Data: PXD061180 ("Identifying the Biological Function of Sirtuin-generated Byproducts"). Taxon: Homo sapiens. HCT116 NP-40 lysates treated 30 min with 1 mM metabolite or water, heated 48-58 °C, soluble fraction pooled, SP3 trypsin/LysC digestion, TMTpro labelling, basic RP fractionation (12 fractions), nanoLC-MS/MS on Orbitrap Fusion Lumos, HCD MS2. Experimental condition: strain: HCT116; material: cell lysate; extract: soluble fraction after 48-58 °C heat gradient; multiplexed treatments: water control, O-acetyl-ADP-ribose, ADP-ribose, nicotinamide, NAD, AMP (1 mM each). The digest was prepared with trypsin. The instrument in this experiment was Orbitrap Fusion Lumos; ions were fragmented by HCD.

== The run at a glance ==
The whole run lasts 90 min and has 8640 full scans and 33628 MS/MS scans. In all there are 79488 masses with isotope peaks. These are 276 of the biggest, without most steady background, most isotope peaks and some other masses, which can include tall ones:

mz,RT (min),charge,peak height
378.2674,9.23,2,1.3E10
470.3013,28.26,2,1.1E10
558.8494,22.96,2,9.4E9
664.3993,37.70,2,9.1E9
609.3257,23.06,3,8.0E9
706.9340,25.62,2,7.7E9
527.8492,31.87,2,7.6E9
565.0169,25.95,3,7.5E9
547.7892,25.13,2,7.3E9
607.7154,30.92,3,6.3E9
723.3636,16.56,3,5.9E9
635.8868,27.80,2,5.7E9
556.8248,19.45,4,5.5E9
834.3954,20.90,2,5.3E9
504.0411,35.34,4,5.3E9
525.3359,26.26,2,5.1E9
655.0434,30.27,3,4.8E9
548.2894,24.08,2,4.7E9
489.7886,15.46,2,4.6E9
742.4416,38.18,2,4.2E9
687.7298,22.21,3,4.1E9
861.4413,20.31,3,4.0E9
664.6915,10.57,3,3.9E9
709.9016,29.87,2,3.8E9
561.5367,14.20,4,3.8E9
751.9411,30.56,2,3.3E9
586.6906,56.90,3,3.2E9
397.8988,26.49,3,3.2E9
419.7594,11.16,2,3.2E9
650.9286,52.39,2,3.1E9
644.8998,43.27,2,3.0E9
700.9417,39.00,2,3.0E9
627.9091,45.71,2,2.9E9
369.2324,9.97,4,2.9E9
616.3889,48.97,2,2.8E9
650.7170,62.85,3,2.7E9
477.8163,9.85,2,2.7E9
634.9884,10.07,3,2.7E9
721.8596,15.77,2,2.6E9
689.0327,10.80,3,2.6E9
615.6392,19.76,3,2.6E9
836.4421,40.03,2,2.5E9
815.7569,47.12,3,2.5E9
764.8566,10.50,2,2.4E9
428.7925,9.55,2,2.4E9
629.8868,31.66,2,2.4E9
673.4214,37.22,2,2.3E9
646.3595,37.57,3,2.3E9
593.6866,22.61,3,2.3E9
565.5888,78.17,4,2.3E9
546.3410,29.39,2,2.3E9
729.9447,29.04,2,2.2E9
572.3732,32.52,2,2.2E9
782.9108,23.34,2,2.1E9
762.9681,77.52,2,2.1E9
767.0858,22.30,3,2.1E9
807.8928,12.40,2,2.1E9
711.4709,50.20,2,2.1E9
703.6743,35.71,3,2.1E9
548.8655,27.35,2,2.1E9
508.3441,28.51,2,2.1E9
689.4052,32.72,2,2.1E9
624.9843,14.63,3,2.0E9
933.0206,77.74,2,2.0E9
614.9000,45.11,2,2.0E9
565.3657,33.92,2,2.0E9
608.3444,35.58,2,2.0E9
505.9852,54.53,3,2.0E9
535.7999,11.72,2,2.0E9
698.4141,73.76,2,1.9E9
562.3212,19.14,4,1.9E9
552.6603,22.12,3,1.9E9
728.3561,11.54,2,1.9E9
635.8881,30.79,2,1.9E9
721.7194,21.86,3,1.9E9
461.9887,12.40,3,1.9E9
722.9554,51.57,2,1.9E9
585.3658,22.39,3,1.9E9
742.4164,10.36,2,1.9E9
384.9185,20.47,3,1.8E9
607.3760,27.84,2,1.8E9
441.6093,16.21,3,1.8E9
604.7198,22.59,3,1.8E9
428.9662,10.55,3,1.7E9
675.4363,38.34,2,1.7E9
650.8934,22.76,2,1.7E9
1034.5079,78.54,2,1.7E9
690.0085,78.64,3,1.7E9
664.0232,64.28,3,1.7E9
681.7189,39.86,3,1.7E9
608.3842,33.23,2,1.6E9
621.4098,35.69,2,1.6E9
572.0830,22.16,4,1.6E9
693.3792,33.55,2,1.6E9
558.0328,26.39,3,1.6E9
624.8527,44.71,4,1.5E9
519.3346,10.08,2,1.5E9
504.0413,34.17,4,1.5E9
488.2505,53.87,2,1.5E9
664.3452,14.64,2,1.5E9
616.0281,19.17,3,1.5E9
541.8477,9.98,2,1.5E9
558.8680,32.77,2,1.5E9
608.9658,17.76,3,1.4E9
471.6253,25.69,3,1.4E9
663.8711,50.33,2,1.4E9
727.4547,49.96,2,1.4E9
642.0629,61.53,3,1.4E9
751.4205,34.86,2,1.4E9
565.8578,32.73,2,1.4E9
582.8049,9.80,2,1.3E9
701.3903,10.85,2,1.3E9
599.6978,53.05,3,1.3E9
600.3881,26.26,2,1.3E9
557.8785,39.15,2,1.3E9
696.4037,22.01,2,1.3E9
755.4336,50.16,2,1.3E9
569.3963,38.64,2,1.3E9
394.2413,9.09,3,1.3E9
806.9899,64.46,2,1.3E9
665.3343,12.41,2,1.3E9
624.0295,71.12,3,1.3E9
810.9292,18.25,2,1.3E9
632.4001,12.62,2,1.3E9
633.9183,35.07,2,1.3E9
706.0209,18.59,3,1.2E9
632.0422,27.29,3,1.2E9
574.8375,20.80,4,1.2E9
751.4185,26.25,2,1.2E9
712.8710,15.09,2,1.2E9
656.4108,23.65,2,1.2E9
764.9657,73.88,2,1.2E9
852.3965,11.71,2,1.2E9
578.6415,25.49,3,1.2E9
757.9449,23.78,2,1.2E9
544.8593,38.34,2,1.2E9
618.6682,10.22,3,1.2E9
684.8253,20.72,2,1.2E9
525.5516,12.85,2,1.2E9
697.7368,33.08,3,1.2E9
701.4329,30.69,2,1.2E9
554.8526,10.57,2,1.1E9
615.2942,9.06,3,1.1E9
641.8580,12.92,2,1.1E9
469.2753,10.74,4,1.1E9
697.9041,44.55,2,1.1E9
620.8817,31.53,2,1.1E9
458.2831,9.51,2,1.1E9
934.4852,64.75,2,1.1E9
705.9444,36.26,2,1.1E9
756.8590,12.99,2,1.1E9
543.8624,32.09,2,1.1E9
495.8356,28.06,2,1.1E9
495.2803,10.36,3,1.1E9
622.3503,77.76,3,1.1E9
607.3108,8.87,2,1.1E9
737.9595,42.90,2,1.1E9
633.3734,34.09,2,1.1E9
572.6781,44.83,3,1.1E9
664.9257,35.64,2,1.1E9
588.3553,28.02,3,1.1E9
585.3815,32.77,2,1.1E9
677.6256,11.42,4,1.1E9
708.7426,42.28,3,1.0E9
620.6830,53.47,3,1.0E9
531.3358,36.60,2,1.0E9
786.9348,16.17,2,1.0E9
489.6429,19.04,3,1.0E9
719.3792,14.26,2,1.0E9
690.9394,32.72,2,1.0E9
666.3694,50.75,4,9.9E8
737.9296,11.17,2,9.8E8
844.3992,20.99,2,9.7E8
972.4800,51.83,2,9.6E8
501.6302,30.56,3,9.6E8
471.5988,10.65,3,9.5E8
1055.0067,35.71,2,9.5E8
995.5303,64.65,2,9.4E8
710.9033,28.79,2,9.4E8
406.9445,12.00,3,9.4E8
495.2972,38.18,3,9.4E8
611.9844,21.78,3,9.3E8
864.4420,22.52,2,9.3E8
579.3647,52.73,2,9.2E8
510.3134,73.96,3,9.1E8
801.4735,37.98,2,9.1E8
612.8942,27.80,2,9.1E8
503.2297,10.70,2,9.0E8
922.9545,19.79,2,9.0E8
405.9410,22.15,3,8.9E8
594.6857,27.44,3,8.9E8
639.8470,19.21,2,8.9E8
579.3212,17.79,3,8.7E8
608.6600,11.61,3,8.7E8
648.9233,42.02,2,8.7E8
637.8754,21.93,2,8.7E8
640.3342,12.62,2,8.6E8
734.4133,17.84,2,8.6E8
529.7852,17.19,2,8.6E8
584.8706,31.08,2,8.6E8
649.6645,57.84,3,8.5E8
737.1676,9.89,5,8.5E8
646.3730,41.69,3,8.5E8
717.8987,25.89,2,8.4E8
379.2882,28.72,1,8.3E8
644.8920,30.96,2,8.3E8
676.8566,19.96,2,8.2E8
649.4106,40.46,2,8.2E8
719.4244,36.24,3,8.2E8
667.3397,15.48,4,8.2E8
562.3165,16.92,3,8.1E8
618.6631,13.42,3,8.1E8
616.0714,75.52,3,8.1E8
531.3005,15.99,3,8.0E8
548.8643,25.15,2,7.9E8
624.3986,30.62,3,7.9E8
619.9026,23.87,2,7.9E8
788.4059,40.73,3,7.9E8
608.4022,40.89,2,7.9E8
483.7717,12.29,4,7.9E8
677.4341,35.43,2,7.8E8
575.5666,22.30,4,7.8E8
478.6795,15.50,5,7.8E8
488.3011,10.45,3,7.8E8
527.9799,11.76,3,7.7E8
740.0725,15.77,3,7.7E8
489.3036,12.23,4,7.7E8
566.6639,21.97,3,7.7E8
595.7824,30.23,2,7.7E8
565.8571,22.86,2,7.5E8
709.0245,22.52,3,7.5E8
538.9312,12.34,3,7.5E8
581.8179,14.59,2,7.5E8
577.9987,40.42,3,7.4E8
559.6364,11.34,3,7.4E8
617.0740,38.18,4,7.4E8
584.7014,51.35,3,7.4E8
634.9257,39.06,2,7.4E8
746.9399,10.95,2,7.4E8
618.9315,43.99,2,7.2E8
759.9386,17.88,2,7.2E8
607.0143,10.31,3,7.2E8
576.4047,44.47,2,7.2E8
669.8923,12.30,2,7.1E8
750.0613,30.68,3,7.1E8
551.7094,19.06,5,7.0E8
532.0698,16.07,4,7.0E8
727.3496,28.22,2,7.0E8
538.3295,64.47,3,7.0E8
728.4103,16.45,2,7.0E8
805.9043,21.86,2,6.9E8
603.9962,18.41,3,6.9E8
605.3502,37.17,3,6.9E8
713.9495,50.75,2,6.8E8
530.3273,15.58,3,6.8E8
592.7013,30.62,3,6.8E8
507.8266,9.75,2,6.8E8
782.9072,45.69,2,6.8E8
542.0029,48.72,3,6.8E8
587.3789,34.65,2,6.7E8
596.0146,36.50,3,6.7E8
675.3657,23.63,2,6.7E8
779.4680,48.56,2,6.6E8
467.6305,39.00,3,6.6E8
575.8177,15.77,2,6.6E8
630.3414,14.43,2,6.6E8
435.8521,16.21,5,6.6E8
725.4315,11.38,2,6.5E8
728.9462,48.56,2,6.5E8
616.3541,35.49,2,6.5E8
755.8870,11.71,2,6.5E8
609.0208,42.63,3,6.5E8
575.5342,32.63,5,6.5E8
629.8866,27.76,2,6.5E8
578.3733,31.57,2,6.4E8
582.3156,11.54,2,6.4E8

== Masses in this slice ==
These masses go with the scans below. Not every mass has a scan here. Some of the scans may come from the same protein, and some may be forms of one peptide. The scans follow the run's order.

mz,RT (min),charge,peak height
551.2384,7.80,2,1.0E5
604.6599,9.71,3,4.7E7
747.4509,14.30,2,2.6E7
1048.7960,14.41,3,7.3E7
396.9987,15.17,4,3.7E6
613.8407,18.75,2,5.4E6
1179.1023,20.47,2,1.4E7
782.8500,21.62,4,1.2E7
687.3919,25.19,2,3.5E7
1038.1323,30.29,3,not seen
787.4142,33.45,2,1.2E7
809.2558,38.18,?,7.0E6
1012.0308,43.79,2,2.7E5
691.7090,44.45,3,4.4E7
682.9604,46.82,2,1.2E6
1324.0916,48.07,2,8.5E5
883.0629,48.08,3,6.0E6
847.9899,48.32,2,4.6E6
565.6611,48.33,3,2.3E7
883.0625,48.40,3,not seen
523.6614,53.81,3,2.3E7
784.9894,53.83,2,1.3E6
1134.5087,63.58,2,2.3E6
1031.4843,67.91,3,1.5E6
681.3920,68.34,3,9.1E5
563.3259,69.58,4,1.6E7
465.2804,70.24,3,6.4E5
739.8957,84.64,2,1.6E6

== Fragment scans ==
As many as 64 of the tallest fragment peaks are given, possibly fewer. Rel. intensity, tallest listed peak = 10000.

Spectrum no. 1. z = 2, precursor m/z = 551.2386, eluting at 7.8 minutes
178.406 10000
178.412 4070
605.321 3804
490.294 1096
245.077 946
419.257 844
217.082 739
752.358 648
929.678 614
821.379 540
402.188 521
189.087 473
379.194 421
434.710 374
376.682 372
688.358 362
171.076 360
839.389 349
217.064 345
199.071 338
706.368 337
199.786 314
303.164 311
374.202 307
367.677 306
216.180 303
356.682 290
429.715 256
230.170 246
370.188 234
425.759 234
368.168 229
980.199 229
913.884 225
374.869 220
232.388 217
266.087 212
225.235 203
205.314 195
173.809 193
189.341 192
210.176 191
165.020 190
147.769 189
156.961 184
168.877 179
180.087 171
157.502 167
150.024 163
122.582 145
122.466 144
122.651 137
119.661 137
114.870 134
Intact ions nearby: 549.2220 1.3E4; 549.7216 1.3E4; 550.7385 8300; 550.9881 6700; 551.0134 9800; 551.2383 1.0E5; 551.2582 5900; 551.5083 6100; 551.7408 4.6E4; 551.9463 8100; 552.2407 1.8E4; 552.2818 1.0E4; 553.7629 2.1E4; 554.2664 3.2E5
Candidate: (+304.21)-NADM(+15.99)SED (98%)
From: Dynein light chain 2, cytoplasmic (DYNLL2, Q96FJ2)
Marked peaks: b1 (419.26), b2 (490.29), b3 (605.32), b4 (752.36), b5 (839.39), y2-H2O (245.08), b4-CH4SO (688.36), b5-H2O (821.38)

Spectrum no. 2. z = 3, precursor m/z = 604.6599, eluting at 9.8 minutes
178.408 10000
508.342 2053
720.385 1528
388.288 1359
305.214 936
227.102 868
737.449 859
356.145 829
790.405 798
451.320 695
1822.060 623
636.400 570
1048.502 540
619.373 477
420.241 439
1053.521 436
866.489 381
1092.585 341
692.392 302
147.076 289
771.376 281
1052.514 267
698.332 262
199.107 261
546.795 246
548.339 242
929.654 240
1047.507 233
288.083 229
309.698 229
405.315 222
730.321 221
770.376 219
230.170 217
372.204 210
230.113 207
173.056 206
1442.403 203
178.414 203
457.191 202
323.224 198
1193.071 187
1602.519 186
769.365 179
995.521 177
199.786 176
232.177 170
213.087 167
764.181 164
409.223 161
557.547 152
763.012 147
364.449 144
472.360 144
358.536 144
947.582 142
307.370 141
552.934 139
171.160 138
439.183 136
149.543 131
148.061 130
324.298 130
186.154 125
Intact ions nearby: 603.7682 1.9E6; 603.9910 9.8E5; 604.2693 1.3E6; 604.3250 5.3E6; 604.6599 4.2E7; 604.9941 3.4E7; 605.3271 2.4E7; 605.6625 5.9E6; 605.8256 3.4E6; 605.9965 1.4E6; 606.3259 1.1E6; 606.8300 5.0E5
Candidate: DGDK(+304.21)PEETQGK(+304.21) (99%)
From: Neutral alpha-glucosidase AB (GANAB, Q14697)
Marked peaks: y1 (451.32), y2 (508.34), y3 (636.40), y4 (737.45), y5 (866.49), y7 (1092.59), y7++ (546.80), b2 (173.06), b3 (288.08), b4 (720.39), b5++ (409.22), y3-NH3 (619.37), a4 (692.39), int PEE (356.15), int PEET (457.19), whole tag (305.21)

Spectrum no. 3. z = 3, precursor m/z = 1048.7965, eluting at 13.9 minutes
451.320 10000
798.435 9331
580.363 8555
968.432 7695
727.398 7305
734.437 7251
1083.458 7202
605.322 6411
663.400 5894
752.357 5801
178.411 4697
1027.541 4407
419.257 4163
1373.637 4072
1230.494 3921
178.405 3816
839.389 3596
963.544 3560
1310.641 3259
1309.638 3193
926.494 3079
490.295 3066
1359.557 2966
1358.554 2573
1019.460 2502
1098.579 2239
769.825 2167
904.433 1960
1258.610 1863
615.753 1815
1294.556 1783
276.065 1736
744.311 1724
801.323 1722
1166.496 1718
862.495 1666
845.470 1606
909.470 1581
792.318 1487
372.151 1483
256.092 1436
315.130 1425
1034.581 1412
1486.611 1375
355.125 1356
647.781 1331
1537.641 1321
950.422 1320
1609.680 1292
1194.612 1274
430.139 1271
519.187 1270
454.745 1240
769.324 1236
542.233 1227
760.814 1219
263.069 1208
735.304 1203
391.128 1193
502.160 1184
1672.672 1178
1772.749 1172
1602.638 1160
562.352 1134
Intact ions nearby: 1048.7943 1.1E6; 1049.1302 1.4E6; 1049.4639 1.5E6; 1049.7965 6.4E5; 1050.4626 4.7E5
Relative to scan 1, this peptide measures about 2042.91 Da heavier. Recurring here: scan 1's b1, b2 and b3.
Candidate: (+304.21)-NADM(+31.99)SEDMQQDAVDC(+57.02)ATQAM(+15.99)EK(+304.21) (70%); else (+304.21)-NADMSEDM(+31.99)QQDAVDC(+57.02)ATQAM(+15.99)EK(+304.21) (15%)
Positional isomers that this scan does not fully resolve.
From: Dynein light chain 2, cytoplasmic (DYNLL2, Q96FJ2)
Marked peaks (first sequence): y1 (451.32), y2 (580.36), y3 (727.40), y4 (798.44), y5 (926.49), y6 (1027.54), y7 (1098.58), y8 (1258.61), y9 (1373.64), b1 (419.26), b2 (490.30), b3 (605.32), b8 (1230.49), b9 (1358.55), b10 (1486.61), b12 (1672.67), y2-H2O (562.35), y3-CH4SO (663.40), y4-CH4SO (734.44), y5-CH4SO (862.50), y5-NH3 (909.47), y5-H2O++ (454.75), y6-CH4SO (963.54), y7-CH4SO (1034.58), y8-CH4SO (1194.61), y9-CH4SO (1309.64), int DC(+57.02) (276.07), int QDA (315.13), int QQD (372.15), y9-CH4SO iso1 (1310.64), b9 iso1 (1359.56)

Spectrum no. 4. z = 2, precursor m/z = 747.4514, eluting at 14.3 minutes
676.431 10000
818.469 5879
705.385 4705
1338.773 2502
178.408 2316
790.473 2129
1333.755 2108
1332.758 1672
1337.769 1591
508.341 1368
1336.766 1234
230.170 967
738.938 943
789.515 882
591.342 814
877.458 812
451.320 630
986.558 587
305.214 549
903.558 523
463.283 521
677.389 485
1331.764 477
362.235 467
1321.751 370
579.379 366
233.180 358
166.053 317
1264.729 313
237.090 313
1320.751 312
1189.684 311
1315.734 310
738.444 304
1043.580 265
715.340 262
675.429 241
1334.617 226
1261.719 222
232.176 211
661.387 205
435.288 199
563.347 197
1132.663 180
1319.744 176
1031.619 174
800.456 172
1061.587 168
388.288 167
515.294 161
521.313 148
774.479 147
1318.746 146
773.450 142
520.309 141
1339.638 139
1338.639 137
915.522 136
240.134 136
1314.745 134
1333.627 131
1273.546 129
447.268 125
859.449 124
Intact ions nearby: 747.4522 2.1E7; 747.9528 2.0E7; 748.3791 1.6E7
Candidate: (+304.21)-GTQNIPAGK(+304.21) (99%)
From: Transcriptional repressor p66-alpha (GATAD2A, Q86YP4)
Marked peaks: y1 (451.32), y2 (508.34), y3 (579.38), y4 (676.43), y5 (789.52), y6 (903.56), y7 (1031.62), y8 (1132.66), b1 (362.24), b2 (463.28), b3 (591.34), b4 (705.39), b5 (818.47), b6 (915.52), b7 (986.56), b8 (1043.58), b5-H2O (800.46), a2 (435.29), a3 (563.35), a4 (677.39), a5 (790.47), p-H2O++ (738.44), p-NH3++ (738.94), whole tag (305.21)

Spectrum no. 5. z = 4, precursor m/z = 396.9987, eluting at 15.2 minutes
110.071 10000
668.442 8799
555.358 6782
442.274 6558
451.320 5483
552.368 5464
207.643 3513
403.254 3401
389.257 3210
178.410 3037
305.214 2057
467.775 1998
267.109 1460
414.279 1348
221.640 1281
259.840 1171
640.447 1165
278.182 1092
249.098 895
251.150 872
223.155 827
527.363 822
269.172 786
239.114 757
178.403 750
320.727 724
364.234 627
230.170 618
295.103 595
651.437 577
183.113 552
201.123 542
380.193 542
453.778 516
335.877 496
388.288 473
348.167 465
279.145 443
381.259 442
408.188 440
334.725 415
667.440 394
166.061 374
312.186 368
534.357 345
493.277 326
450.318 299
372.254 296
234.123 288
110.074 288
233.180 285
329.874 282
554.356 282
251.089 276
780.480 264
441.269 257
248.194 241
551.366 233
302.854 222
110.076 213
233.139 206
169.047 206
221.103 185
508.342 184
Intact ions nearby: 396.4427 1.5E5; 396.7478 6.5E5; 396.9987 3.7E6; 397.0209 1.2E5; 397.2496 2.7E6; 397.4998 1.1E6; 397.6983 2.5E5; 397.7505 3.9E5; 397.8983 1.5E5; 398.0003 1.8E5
Candidate: (+304.21)-HLIHEVTK(+304.21) (99%)
From: Neutral alpha-glucosidase AB (GANAB, Q14697)
Marked peaks: y1 (451.32), y2 (552.37), y3 (651.44), y4 (780.48), b1 (442.27), b1++ (221.64), b2 (555.36), b2++ (278.18), b3 (668.44), b3++ (334.73), b4++ (403.25), b4+++ (269.17), b5++ (467.78), b5+++ (312.19), y2-H2O (534.36), a1 (414.28), a2 (527.36), a3 (640.45), int VT-H2O (183.11), int VT (201.12), int IH-CO (223.16), int HE-CO (239.11), int HE-H2O (249.10), int IH (251.15), int HE (267.11), int LIH (364.23), int IHE (380.19), int LIHE (493.28), imm H (110.07), whole tag (305.21)

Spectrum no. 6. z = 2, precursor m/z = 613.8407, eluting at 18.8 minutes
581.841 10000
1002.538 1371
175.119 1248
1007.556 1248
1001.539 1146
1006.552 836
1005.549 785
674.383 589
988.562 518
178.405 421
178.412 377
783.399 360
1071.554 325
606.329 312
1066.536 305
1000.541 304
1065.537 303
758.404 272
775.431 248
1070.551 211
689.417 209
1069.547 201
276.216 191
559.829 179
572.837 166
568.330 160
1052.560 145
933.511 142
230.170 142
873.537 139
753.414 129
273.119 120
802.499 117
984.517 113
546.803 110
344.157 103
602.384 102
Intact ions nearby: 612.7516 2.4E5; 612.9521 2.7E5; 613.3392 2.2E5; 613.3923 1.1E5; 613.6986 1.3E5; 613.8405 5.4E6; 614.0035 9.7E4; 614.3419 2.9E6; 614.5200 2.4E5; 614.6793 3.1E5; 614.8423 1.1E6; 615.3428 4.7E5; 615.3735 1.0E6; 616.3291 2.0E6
Candidate: (+304.21)-M(+15.99)TLSLADR (90%)
From: RNA polymerase-associated protein LEO1 (LEO1, Q8WVC0)
Marked peaks: y1 (175.12), y6 (674.38), y7 (775.43), b4 (753.41), b7 (1052.56), y2-NH3 (273.12), y3-NH3 (344.16), y7-NH3 (758.40), b3-CH4SO (602.38), b4-CH4SO (689.42), b5-CH4SO (802.50), b6-CH4SO (873.54), b7-CH4SO (988.56), p-CH4SO++ (581.84)

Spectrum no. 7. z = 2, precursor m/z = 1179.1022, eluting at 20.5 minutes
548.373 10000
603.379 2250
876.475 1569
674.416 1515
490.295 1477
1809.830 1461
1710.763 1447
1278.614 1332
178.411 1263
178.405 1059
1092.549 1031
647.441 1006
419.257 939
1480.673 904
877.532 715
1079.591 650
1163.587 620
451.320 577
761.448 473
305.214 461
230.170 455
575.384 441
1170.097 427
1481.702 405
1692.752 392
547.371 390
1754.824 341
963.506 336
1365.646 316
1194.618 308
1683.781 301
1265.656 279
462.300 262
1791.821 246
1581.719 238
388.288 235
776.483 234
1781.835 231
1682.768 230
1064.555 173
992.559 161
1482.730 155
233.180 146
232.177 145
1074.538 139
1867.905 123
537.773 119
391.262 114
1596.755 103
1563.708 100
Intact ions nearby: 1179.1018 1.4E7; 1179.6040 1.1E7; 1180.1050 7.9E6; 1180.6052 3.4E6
Candidate: (+304.21)-NAIASDSEADSDTEVPK(+304.21) (99%)
From: RNA polymerase-associated protein LEO1 (LEO1, Q8WVC0)
Marked peaks: y1 (451.32), y2 (548.37), y3 (647.44), y4 (776.48), y5 (877.53), y6 (992.56), y7 (1079.59), y8 (1194.62), y9 (1265.66), y12 (1596.76), y13 (1683.78), y14 (1754.82), y15 (1867.91), b1 (419.26), b2 (490.30), b3 (603.38), b4 (674.42), b5 (761.45), b6 (876.48), b7 (963.51), b8 (1092.55), b9 (1163.59), b10 (1278.61), b11 (1365.65), b12 (1480.67), b13 (1581.72), b14 (1710.76), b15 (1809.83), b8-H2O (1074.54), b13-H2O (1563.71), b14-H2O (1692.75), b15-H2O (1791.82), a1 (391.26), a2 (462.30), a3 (575.38), a8 (1064.56), a14 (1682.77), a15 (1781.84), p-H2O++ (1170.10), whole tag (305.21)

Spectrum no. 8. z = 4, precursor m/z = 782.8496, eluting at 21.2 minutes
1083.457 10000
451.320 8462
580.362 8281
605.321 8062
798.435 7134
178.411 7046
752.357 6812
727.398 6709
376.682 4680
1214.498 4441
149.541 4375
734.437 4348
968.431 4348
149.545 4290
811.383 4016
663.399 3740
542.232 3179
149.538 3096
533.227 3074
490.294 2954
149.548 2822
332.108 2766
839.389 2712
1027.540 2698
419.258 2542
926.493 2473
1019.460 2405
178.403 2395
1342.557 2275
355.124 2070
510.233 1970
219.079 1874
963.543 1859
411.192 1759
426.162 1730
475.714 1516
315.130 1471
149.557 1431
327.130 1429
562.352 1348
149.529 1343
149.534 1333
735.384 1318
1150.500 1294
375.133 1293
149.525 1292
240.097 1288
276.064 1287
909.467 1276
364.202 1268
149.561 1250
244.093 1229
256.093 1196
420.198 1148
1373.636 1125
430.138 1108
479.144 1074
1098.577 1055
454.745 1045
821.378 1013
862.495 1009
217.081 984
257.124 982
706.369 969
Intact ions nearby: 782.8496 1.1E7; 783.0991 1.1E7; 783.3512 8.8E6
Relative to scan 1, the neutral mass is about 2026.91 Da heavier. Recurring here: scan 1's b1, b2, b3, b4 and b5.
Candidate: (+304.21)-NADM(+15.99)SEDMQQDAVDC(+57.02)ATQAM(+15.99)EK(+304.21) (99%)
From: Dynein light chain 2, cytoplasmic (DYNLL2, Q96FJ2)
Marked peaks: y1 (451.32), y2 (580.36), y3 (727.40), y3++ (364.20), y4 (798.44), y5 (926.49), y6 (1027.54), y7 (1098.58), y9 (1373.64), b1 (419.26), b2 (490.29), b3 (605.32), b4 (752.36), b5 (839.39), b6 (968.43), b7 (1083.46), b8 (1214.50), b9 (1342.56), y2-H2O (562.35), y3-CH4SO (663.40), y4-CH4SO (734.44), y5-CH4SO (862.50), y5-NH3 (909.47), y5-H2O++ (454.75), y6-CH4SO (963.54), b5-H2O (821.38), b7-CH4SO (1019.46), b8-CH4SO (1150.50), int SE (217.08), int AM(+15.99) (219.08), int QD (244.09), int QQ (257.12), int DC(+57.02) (276.06), int QDA (315.13), int SED (332.11), int DMQ (375.13), int DM(+15.99)SE (479.14)

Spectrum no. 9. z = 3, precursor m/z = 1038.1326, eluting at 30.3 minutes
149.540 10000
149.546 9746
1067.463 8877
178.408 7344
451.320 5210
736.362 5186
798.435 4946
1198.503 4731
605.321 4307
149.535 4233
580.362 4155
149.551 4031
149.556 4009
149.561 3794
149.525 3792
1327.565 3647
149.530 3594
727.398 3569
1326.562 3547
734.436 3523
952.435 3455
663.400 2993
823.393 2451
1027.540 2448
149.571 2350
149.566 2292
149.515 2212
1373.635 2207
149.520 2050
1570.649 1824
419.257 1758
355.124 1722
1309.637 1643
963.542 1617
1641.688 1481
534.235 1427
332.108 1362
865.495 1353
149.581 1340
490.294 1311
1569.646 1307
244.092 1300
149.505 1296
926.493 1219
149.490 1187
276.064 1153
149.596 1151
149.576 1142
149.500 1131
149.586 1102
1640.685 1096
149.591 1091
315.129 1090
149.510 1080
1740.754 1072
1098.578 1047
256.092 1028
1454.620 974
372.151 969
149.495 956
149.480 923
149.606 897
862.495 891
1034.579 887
Relative to scan 8, the neutral mass is about 15.99 Da lighter. Recurring here: that scan's y1, y2, y3, y4, y5, y6, y7 and y9. Moved by the same mass: that scan's b4 to 736.36, b5 to 823.39, b6 to 952.44, b7 to 1067.46, b8 to 1198.50.
Candidate: (+304.21)-NADMSEDMQQDAVDC(+57.02)ATQAM(+15.99)EK(+304.21) (99%)
From: Dynein light chain 2, cytoplasmic (DYNLL2, Q96FJ2)
Marked peaks: y1 (451.32), y2 (580.36), y3 (727.40), y4 (798.44), y5 (926.49), y6 (1027.54), y7 (1098.58), y9 (1373.64), b1 (419.26), b2 (490.29), b3 (605.32), b4 (736.36), b5 (823.39), b6 (952.44), b7 (1067.46), b8 (1198.50), b9 (1326.56), b10 (1454.62), b11 (1569.65), b12 (1640.69), y3-CH4SO (663.40), y4-CH4SO (734.44), y5-CH4SO (862.50), y6-CH4SO (963.54), y7-CH4SO (1034.58), y9-CH4SO (1309.64), int QDA (315.13), int SED (332.11), int QQD (372.15), b9 iso1 (1327.57), b11 iso1 (1570.65), b12 iso1 (1641.69)

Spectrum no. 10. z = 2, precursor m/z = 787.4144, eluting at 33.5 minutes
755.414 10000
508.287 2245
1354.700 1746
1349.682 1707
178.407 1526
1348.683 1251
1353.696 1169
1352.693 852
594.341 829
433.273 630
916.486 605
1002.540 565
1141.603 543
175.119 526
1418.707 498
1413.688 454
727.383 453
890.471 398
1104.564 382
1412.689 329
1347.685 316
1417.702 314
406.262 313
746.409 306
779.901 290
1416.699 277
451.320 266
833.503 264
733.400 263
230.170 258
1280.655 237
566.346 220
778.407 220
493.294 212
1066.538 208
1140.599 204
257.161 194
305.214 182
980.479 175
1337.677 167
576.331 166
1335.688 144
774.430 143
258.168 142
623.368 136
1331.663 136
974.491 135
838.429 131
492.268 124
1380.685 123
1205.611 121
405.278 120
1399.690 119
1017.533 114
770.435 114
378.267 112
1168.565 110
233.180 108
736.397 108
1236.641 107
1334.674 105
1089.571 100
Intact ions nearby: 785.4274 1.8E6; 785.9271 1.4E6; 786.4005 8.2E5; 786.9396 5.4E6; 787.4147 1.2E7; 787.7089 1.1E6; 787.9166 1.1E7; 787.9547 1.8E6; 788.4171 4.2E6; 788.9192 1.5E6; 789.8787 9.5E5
Candidate: (+304.21)-TSTPM(+15.99)IDSFVR (98%)
From: Ubiquitin carboxyl-terminal hydrolase 10 (USP10, Q14694)
Marked peaks: y1 (175.12), y4 (508.29), y6 (736.40), y8 (980.48), y10 (1168.57), b1 (406.26), b2 (493.29), b3 (594.34), b5 (838.43), b7 (1066.54), y2-NH3 (257.16), y8-CH4SO (916.49), y9-CH4SO (1017.53), y10-CH4SO (1104.56), b3-H2O (576.33), b5-CH4SO (774.43), b7-CH4SO (1002.54), b8-CH4SO (1089.57), b9-CH4SO (1236.64), a1 (378.27), a3 (566.35), p-CH4SO++ (755.41), p-H2O++ (778.41), whole tag (305.21)

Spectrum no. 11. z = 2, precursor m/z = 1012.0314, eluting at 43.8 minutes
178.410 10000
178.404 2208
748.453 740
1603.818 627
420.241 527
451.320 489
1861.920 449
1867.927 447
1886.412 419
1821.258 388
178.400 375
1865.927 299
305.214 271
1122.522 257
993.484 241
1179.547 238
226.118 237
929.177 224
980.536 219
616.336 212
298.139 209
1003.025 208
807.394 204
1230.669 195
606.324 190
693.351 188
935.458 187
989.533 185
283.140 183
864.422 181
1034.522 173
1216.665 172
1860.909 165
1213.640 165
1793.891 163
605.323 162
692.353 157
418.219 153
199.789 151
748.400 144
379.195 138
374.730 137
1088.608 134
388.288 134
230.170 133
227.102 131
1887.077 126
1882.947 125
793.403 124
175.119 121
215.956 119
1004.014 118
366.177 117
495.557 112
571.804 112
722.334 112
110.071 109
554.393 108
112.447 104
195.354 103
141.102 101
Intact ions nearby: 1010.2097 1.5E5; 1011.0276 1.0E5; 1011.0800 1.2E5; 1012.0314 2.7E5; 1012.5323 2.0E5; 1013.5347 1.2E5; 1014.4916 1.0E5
Candidate: (+304.21)-DWSNGAVLQASSQLSR (90%)
From: Transcriptional repressor p66-alpha (GATAD2A, Q86YP4)
Marked peaks: y1 (175.12), y7 (748.40), y9 (989.53), y10 (1088.61), y12 (1216.67), y15 (1603.82), b1 (420.24), b2 (606.32), b3 (693.35), b4 (807.39), b5 (864.42), b6 (935.46), b7 (1034.52), y11-NH3++ (571.80), y15-H2O++ (793.40), p-H2O++ (1003.03), whole tag (305.21)

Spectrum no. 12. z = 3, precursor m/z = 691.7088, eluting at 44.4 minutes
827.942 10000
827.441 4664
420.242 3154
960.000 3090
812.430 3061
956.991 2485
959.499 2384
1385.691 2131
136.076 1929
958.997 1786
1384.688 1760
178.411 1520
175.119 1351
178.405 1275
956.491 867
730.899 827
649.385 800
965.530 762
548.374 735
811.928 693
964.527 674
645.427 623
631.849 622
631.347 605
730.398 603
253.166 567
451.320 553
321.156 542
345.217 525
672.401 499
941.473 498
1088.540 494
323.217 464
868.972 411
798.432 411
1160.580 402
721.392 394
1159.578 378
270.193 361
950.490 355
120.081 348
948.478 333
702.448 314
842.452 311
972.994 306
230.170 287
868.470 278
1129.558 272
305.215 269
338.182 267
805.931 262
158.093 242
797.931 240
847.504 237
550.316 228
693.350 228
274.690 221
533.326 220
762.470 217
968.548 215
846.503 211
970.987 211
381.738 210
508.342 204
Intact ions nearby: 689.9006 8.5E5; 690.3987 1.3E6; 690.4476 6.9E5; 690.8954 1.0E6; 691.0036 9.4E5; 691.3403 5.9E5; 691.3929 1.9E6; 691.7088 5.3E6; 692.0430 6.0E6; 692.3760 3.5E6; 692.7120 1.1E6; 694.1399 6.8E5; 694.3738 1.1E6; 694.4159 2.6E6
Candidate: (+304.21)-DIRPGAAFEPTYIYR (99%)
From: Ubiquitin carboxyl-terminal hydrolase 10 (USP10, Q14694)
Marked peaks: y1 (175.12), y2 (338.18), y6 (812.43), y7 (941.47), y8 (1088.54), y9 (1159.58), y12 (1384.69), y14++ (827.44), b1 (420.24), b2 (533.33), b3++ (345.22), b9++ (631.35), b11++ (730.40), b12++ (811.93), b13++ (868.47), y1-NH3 (158.09), y2-NH3 (321.16), b3-NH3 (672.40), b7-NH3 (968.55), b11-H2O++ (721.39), imm F (120.08), imm Y (136.08), whole tag (305.22), b9++ iso1 (631.85), b11++ iso1 (730.90), b13++ iso1 (868.97), y9 iso1 (1160.58), y12 iso1 (1385.69)

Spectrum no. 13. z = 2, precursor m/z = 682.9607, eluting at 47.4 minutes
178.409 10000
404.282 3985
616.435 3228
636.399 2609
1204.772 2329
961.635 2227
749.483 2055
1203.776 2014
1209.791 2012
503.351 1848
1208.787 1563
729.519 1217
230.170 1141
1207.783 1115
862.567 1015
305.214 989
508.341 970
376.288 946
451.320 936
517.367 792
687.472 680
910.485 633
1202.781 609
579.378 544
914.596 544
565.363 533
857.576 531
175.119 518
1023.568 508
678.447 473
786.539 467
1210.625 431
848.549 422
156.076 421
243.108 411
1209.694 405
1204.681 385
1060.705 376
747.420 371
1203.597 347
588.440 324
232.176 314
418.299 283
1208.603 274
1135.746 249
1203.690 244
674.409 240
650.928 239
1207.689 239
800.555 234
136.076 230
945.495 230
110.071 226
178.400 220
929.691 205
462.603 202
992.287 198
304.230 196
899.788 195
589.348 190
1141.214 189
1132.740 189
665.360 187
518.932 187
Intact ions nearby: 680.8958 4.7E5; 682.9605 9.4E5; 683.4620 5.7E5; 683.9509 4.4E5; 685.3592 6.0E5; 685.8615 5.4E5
Candidate: (+304.21)-VVIIGAGK(+304.21) (99%)
From: Neutral alpha-glucosidase AB (GANAB, Q14697)
Marked peaks: y1 (451.32), y2 (508.34), y3 (579.38), y4 (636.40), y5 (749.48), y6 (862.57), y7 (961.64), b1 (404.28), b2 (503.35), b3 (616.44), b4 (729.52), b5 (786.54), b6 (857.58), b7 (914.60), a1 (376.29), a3 (588.44), whole tag (305.21)

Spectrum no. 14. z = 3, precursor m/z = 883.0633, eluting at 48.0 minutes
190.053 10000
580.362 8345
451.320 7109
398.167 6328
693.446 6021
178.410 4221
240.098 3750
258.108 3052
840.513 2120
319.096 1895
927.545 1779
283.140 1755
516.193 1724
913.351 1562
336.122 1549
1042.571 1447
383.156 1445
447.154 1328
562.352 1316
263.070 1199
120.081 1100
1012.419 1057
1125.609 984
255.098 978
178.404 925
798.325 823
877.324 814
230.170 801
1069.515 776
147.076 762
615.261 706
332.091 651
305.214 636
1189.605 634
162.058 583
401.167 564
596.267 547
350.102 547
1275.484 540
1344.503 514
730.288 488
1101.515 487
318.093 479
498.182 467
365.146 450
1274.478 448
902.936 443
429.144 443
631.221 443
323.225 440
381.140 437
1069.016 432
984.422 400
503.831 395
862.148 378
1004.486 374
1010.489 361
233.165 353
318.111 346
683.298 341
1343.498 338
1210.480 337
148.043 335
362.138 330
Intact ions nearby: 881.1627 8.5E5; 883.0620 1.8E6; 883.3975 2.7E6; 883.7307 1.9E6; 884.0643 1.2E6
Candidate: (+42.01)-M(+15.99)EQPGQDPTSDDVM(+15.99)DSFLEK(+304.21) (99%)
From: Tetratricopeptide repeat protein 4 (TTC4, O95801)
Marked peaks: y1 (451.32), y2 (580.36), y3 (693.45), y4 (840.51), y5 (927.55), y6 (1042.57), y7 (1189.61), b1 (190.05), b2 (319.10), b3 (447.15), y2-H2O (562.35), y7-CH4SO (1125.61), b2-CH4SO (255.10), b3-CH4SO (383.16), b3-H2O (429.14), a1 (162.06), int EQ-H2O (240.10), int EQ (258.11), int M(+15.99)D (263.07), int QPG (283.14), int SDD (318.09), int M(+15.99)DS-H2O (332.09), int M(+15.99)DS (350.10), int DVM(+15.99) (362.14), int PGQD (398.17), int DPTS (401.17), int PTSDD (516.19), int PGQDPT (596.27), int PTSDDV (615.26), imm F (120.08), whole tag (305.21)

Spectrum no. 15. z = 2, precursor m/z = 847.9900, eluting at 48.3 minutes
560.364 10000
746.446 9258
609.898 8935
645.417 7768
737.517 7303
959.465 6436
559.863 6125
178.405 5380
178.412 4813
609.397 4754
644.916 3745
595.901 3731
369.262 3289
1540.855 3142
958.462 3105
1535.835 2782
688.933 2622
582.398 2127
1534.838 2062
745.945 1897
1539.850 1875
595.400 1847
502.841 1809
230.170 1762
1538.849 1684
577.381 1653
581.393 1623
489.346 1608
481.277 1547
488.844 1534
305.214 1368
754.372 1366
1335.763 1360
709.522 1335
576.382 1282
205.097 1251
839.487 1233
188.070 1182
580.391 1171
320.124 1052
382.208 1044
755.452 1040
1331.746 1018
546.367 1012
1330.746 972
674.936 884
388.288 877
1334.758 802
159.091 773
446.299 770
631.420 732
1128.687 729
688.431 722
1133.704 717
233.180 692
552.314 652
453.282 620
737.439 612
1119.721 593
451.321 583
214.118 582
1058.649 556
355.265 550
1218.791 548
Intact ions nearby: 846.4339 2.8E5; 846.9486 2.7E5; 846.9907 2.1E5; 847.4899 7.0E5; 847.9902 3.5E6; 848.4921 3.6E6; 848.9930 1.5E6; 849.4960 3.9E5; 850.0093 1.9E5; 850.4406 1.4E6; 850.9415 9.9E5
Candidate: (+304.21)-K(+304.21)PGINVASDW (99%)
From: Neutral alpha-glucosidase AB (GANAB, Q14697)
Marked peaks: y1 (205.10), y2 (320.12), y9 (958.46), b1 (737.52), b5++ (559.86), b6++ (609.40), b7++ (644.92), b8++ (688.43), b9++ (745.95), b9-NH3++ (737.44), a1 (709.52), int PGIN (382.21), int PGINV (481.28), int PGINVA (552.31), imm W (159.09), whole tag (305.21)

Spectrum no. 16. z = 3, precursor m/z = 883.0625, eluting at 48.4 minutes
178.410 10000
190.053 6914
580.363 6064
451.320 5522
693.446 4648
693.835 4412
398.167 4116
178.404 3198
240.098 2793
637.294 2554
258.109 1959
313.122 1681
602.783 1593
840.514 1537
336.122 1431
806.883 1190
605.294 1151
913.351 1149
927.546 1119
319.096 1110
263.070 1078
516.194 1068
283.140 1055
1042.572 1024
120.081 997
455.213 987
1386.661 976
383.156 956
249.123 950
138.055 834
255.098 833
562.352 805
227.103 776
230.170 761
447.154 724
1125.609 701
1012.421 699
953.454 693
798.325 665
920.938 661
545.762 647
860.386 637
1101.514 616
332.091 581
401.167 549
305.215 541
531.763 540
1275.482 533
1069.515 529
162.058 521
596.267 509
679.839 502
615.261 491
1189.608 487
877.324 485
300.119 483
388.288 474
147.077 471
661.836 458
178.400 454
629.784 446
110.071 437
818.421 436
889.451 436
The same precursor as scan 14 and at about the same time. The peaks in common include that scan's b3, y1, y2, y3, y4, y5, y6 and y7.
Candidate: (+42.01)-M(+15.99)EQPGQDPTSDDVM(+15.99)DSFLEK(+304.21) (99%)
From: Tetratricopeptide repeat protein 4 (TTC4, O95801)
Marked peaks: y1 (451.32), y2 (580.36), y3 (693.45), y4 (840.51), y5 (927.55), y6 (1042.57), y7 (1189.61), b1 (190.05), b2 (319.10), b3 (447.15), y2-H2O (562.35), y7-CH4SO (1125.61), b2-CH4SO (255.10), b3-CH4SO (383.16), a1 (162.06), int QPG (283.14), int PGQD (398.17), int DPTS (401.17), int PTSDD (516.19), int PGQDPT (596.27), int PTSDDV (615.26), imm F (120.08), whole tag (305.22)

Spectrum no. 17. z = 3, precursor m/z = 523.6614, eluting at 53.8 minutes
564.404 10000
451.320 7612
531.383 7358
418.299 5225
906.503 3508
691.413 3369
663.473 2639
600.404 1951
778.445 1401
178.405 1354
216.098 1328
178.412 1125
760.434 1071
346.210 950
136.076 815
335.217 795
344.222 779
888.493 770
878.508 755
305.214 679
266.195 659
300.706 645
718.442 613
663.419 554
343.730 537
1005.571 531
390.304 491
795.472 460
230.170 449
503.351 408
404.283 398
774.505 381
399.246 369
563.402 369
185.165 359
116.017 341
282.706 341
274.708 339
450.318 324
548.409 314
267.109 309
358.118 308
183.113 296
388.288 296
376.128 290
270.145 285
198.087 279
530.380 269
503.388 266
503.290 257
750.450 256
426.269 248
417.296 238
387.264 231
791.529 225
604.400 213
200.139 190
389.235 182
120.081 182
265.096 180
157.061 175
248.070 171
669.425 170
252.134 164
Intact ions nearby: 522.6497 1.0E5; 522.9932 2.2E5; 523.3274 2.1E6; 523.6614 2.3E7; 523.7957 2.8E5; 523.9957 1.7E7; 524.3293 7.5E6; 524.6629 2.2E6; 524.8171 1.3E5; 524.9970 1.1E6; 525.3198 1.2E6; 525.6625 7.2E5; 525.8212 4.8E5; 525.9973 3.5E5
Candidate: (+304.21)-LLC(+57.02)SQVLK(+304.21) (99%)
From: COMM domain-containing protein 4 (COMMD4, Q9H0A8)
Marked peaks: y1 (451.32), y2 (564.40), y2++ (282.71), y3 (663.47), y4 (791.53), b1 (418.30), b2 (531.38), b3 (691.41), b4 (778.45), b5 (906.50), b6 (1005.57), y4-NH3 (774.51), b4-H2O (760.43), b5-H2O (888.49), a1 (390.30), a2 (503.39), a3 (663.42), a4 (750.45), a5 (878.51), int SQ-H2O (198.09), int SQ (216.10), int C(+57.02)S (248.07), int C(+57.02)SQ-H2O (358.12), int C(+57.02)SQ (376.13), whole tag (305.21)

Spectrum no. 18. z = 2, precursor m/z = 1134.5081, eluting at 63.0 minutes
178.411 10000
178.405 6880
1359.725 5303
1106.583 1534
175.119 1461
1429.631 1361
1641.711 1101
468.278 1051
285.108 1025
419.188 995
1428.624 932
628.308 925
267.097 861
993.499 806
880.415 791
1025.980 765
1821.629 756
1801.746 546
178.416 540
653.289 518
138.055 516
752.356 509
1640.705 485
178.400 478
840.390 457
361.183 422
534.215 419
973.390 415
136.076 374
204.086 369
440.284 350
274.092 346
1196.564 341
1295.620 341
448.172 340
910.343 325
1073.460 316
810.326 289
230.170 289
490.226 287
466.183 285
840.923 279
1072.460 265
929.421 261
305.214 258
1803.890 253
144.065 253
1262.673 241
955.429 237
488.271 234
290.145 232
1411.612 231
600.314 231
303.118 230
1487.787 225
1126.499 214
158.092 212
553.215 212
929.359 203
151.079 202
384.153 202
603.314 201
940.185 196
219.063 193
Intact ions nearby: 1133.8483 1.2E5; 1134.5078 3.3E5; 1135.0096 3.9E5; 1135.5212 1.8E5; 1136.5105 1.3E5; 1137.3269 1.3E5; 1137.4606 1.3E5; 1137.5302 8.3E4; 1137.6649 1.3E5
Candidate: (+304.21)-YC(+57.02)PDNLEVYFEDEDR (99%)
From: Tetratricopeptide repeat protein 4 (TTC4, O95801)
Marked peaks: y1 (175.12), y2 (290.15), y3 (419.19), y4 (534.22), y6 (810.33), y7 (973.39), y8 (1072.46), y11 (1428.62), y13 (1640.71), b1 (468.28), b2 (628.31), b4 (840.39), b7 (1196.56), b8 (1295.62), y1-NH3 (158.09), y11-NH3 (1411.61), a1 (440.28), a2 (600.31), imm Y (136.08), whole tag (305.21), y8 iso1 (1073.46), y11 iso1 (1429.63)

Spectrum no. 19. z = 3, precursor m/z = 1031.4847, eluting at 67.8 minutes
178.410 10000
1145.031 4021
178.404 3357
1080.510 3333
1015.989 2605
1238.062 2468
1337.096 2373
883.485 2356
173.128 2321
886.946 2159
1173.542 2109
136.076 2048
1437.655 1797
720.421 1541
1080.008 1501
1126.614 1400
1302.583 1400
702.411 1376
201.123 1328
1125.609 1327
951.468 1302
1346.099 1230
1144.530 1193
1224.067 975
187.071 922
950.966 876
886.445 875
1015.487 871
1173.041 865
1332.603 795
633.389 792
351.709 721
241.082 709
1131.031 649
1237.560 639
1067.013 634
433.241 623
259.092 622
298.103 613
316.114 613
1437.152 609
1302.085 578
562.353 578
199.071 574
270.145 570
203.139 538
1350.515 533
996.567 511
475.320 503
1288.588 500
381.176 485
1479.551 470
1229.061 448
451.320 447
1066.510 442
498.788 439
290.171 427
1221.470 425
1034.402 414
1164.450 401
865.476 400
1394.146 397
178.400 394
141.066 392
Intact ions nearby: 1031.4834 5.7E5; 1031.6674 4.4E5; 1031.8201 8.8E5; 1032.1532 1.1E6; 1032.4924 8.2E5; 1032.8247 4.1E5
Candidate: (+304.21)-GLSASYLEPDRYDEEEEGEESISLA (99%)
From: RNA polymerase-associated protein LEO1 (LEO1, Q8WVC0)
Marked peaks: y2 (203.14), y3 (290.17), b2 (475.32), b3 (562.35), b4 (633.39), b5 (720.42), b6 (883.49), b7 (996.57), b8 (1125.61), b13++ (886.45), b14++ (950.97), b15++ (1015.49), b16++ (1080.01), b17++ (1144.53), b18++ (1173.04), b19++ (1237.56), b20++ (1302.09), b5-H2O (702.41), b6-H2O (865.48), b21-NH3++ (1337.10), b23-NH3++ (1437.15), int EEG-H2O (298.10), int EEG (316.11), imm Y (136.08), b14++ iso1 (951.47), b16++ iso1 (1080.51), b8 iso1 (1126.61), b18++ iso1 (1173.54), b20++ iso1 (1302.58), b23-NH3++ iso1 (1437.66)

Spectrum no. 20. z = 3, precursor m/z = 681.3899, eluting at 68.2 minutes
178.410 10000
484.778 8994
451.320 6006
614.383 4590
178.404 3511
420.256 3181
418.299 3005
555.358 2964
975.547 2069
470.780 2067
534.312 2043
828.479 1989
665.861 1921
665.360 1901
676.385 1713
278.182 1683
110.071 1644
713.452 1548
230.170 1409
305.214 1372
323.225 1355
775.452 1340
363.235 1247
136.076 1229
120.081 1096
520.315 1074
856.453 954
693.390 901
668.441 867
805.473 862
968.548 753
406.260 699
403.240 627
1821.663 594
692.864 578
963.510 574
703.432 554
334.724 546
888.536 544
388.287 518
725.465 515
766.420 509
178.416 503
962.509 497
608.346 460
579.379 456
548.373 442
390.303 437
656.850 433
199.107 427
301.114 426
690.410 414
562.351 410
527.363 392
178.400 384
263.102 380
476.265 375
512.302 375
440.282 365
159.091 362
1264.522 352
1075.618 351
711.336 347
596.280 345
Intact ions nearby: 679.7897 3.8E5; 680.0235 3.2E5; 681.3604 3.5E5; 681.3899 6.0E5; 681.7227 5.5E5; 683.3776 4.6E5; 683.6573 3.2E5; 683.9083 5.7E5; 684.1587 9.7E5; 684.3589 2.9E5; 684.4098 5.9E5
Candidate: (+304.21)-LHLGNEVFDVYK(+304.21) (99%)
From: RNA polymerase-associated protein LEO1 (LEO1, Q8WVC0)
Marked peaks: y1 (451.32), y2 (614.38), y3 (713.45), y4 (828.48), y5 (975.55), b1 (418.30), b2 (555.36), b2++ (278.18), b3 (668.44), b3++ (334.72), b4 (725.47), b4++ (363.24), b5++ (420.26), b6 (968.55), b6++ (484.78), b7++ (534.31), b9++ (665.36), b6-NH3++ (476.27), b9-NH3++ (656.85), a1 (390.30), a2 (527.36), int FD (263.10), int GNE (301.11), imm H (110.07), imm F (120.08), imm Y (136.08), whole tag (305.21), b9++ iso1 (665.86)

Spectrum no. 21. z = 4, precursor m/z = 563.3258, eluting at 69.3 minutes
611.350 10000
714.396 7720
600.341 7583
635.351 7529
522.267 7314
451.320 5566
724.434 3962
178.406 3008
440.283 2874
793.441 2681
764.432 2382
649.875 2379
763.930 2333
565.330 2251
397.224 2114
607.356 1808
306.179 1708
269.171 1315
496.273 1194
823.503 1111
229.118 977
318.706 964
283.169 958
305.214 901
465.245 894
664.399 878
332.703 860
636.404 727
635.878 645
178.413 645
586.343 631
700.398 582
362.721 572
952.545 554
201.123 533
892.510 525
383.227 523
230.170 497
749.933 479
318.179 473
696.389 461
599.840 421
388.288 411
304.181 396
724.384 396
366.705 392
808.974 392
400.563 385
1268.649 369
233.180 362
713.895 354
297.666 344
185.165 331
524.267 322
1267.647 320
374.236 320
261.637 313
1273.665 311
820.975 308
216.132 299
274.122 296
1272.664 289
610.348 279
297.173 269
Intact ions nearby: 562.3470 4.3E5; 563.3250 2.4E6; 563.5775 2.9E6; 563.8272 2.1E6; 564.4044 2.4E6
Candidate: unidentified

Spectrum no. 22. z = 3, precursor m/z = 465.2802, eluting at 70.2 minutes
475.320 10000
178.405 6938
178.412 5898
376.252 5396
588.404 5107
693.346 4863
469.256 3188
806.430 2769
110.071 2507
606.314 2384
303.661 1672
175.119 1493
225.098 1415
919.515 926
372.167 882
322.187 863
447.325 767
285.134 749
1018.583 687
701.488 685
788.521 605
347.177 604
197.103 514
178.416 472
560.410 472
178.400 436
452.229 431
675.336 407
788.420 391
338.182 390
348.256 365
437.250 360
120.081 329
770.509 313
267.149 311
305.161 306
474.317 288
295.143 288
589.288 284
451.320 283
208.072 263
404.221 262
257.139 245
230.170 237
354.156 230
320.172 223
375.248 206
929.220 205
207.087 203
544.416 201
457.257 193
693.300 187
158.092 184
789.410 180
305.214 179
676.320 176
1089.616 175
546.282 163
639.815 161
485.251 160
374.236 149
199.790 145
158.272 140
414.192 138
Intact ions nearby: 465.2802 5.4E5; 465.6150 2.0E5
Candidate: (+304.21)-AVILSHFFR (99%)
From: STE20-related kinase adapter protein beta (STRADB, Q9C0K7)
Marked peaks: y1 (175.12), y2 (322.19), y3 (469.26), y4 (606.31), y4++ (303.66), y5 (693.35), y5++ (347.18), y6 (806.43), y7 (919.52), y8 (1018.58), b1 (376.25), b2 (475.32), b3 (588.40), b4 (701.49), b5 (788.52), y1-NH3 (158.09), y2-NH3 (305.16), y3-NH3 (452.23), y4-NH3 (589.29), y5-H2O (675.34), y5-NH3 (676.32), y6-H2O (788.42), y6-NH3 (789.41), b5-H2O (770.51), a1 (348.26), a2 (447.33), a3 (560.41), int SH-CO (197.10), int SH-H2O (207.09), int SH (225.10), int HF-CO (257.14), int FF-CO (267.15), int HF (285.13), int FF (295.14), int LSH-H2O (320.17), int LSH (338.18), int SHF-H2O (354.16), int SHF (372.17), int LSHF (485.25), imm H (110.07), imm F (120.08), whole tag (305.21)

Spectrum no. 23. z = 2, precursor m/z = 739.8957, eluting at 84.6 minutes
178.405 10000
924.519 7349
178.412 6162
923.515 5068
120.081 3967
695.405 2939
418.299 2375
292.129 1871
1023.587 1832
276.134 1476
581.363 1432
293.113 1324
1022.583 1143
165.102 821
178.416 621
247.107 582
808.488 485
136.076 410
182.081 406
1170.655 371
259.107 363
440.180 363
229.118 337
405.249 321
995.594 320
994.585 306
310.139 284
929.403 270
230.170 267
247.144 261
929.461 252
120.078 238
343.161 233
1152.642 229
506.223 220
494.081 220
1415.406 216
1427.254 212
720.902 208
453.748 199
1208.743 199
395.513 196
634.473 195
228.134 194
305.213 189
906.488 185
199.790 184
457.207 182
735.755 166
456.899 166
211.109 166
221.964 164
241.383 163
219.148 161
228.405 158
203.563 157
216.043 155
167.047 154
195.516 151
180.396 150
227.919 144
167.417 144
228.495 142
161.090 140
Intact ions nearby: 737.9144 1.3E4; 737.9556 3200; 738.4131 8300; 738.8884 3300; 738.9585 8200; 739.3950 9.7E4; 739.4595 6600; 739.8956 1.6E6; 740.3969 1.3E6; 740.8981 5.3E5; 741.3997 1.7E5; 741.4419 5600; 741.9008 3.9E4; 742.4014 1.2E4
Candidate: (+304.21)-LYNLDVFQY (99%)
From: Neutral alpha-glucosidase AB (GANAB, Q14697)
Marked peaks: y1 (182.08), y2 (310.14), y3 (457.21), b1 (418.30), b2 (581.36), b3 (695.41), b4 (808.49), b5 (923.52), b6 (1022.58), y2-H2O (292.13), y2-NH3 (293.11), y3-NH3 (440.18), b5-NH3 (906.49), a6 (994.59), int NLD (343.16), int YNLD (506.22), imm F (120.08), imm Y (136.08), whole tag (305.21), a6 iso1 (995.59)

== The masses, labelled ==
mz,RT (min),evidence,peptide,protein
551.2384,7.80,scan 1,(+304.21)-NADM(+15.99)SED,DYNLL2
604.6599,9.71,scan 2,DGDK(+304.21)PEETQGK(+304.21),GANAB
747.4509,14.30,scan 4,(+304.21)-GTQNIPAGK(+304.21),GATAD2A
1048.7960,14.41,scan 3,(+304.21)-NADM(+31.99)SEDMQQDAVDC(+57.02)ATQAM(+15.99)EK(+304.21) (site uncertain),DYNLL2
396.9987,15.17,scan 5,(+304.21)-HLIHEVTK(+304.21),GANAB
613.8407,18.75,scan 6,(+304.21)-M(+15.99)TLSLADR,LEO1
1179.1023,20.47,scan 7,(+304.21)-NAIASDSEADSDTEVPK(+304.21),LEO1
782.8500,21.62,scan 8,(+304.21)-NADM(+15.99)SEDMQQDAVDC(+57.02)ATQAM(+15.99)EK(+304.21),DYNLL2
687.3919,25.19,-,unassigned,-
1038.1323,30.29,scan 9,(+304.21)-NADMSEDMQQDAVDC(+57.02)ATQAM(+15.99)EK(+304.21),DYNLL2
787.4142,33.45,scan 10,(+304.21)-TSTPM(+15.99)IDSFVR,USP10
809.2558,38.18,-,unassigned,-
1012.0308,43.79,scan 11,(+304.21)-DWSNGAVLQASSQLSR,GATAD2A
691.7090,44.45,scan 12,(+304.21)-DIRPGAAFEPTYIYR,USP10
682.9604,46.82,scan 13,(+304.21)-VVIIGAGK(+304.21),GANAB
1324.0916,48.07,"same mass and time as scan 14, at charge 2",(+42.01)-M(+15.99)EQPGQDPTSDDVM(+15.99)DSFLEK(+304.21),TTC4
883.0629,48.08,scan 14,(+42.01)-M(+15.99)EQPGQDPTSDDVM(+15.99)DSFLEK(+304.21),TTC4
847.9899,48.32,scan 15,(+304.21)-K(+304.21)PGINVASDW,GANAB
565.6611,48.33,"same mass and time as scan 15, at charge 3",(+304.21)-K(+304.21)PGINVASDW,GANAB
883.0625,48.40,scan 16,(+42.01)-M(+15.99)EQPGQDPTSDDVM(+15.99)DSFLEK(+304.21),TTC4
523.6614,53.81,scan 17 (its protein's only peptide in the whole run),(+304.21)-LLC(+57.02)SQVLK(+304.21),COMMD4 (rests on one peptide)
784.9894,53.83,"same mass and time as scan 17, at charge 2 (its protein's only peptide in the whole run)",(+304.21)-LLC(+57.02)SQVLK(+304.21),COMMD4 (rests on one peptide)
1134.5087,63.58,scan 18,(+304.21)-YC(+57.02)PDNLEVYFEDEDR,TTC4
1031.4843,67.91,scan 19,(+304.21)-GLSASYLEPDRYDEEEEGEESISLA,LEO1
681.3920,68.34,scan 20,(+304.21)-LHLGNEVFDVYK(+304.21),LEO1
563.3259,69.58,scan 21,unassigned,-
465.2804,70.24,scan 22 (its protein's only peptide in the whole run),(+304.21)-AVILSHFFR,STRADB (rests on one peptide)
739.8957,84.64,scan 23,(+304.21)-LYNLDVFQY,GANAB

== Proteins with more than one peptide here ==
- Scans 1, 3, 8 and 9: 2 peptides of Dynein light chain 2, cytoplasmic (DYNLL2, Q96FJ2). These scans cover residues 10-31 of its 89 residues.
- Scans 2, 5, 13, 15 and 23: 5 peptides of Neutral alpha-glucosidase AB (GANAB, Q14697). These scans cover residues 77-84, 207-217, 279-287, 892-899 and 930-939 of its 944 residues.
- Scans 4 and 11: 2 peptides of Transcriptional repressor p66-alpha (GATAD2A, Q86YP4). These scans cover residues 196-204 and 517-532 of its 633 residues.
- Scans 6, 7, 19 and 20: 4 peptides of RNA polymerase-associated protein LEO1 (LEO1, Q8WVC0). These scans cover residues 290-306, 450-461, 504-511 and 564-588 of its 666 residues.
- Scans 10 and 12: 2 peptides of Ubiquitin carboxyl-terminal hydrolase 10 (USP10, Q14694). These scans cover residues 457-467 and 492-506 of its 798 residues.
- Scans 14, 16 and 18: 2 peptides of Tetratricopeptide repeat protein 4 (TTC4, O95801). These scans cover residues 1-20 and 320-334 of its 387 residues.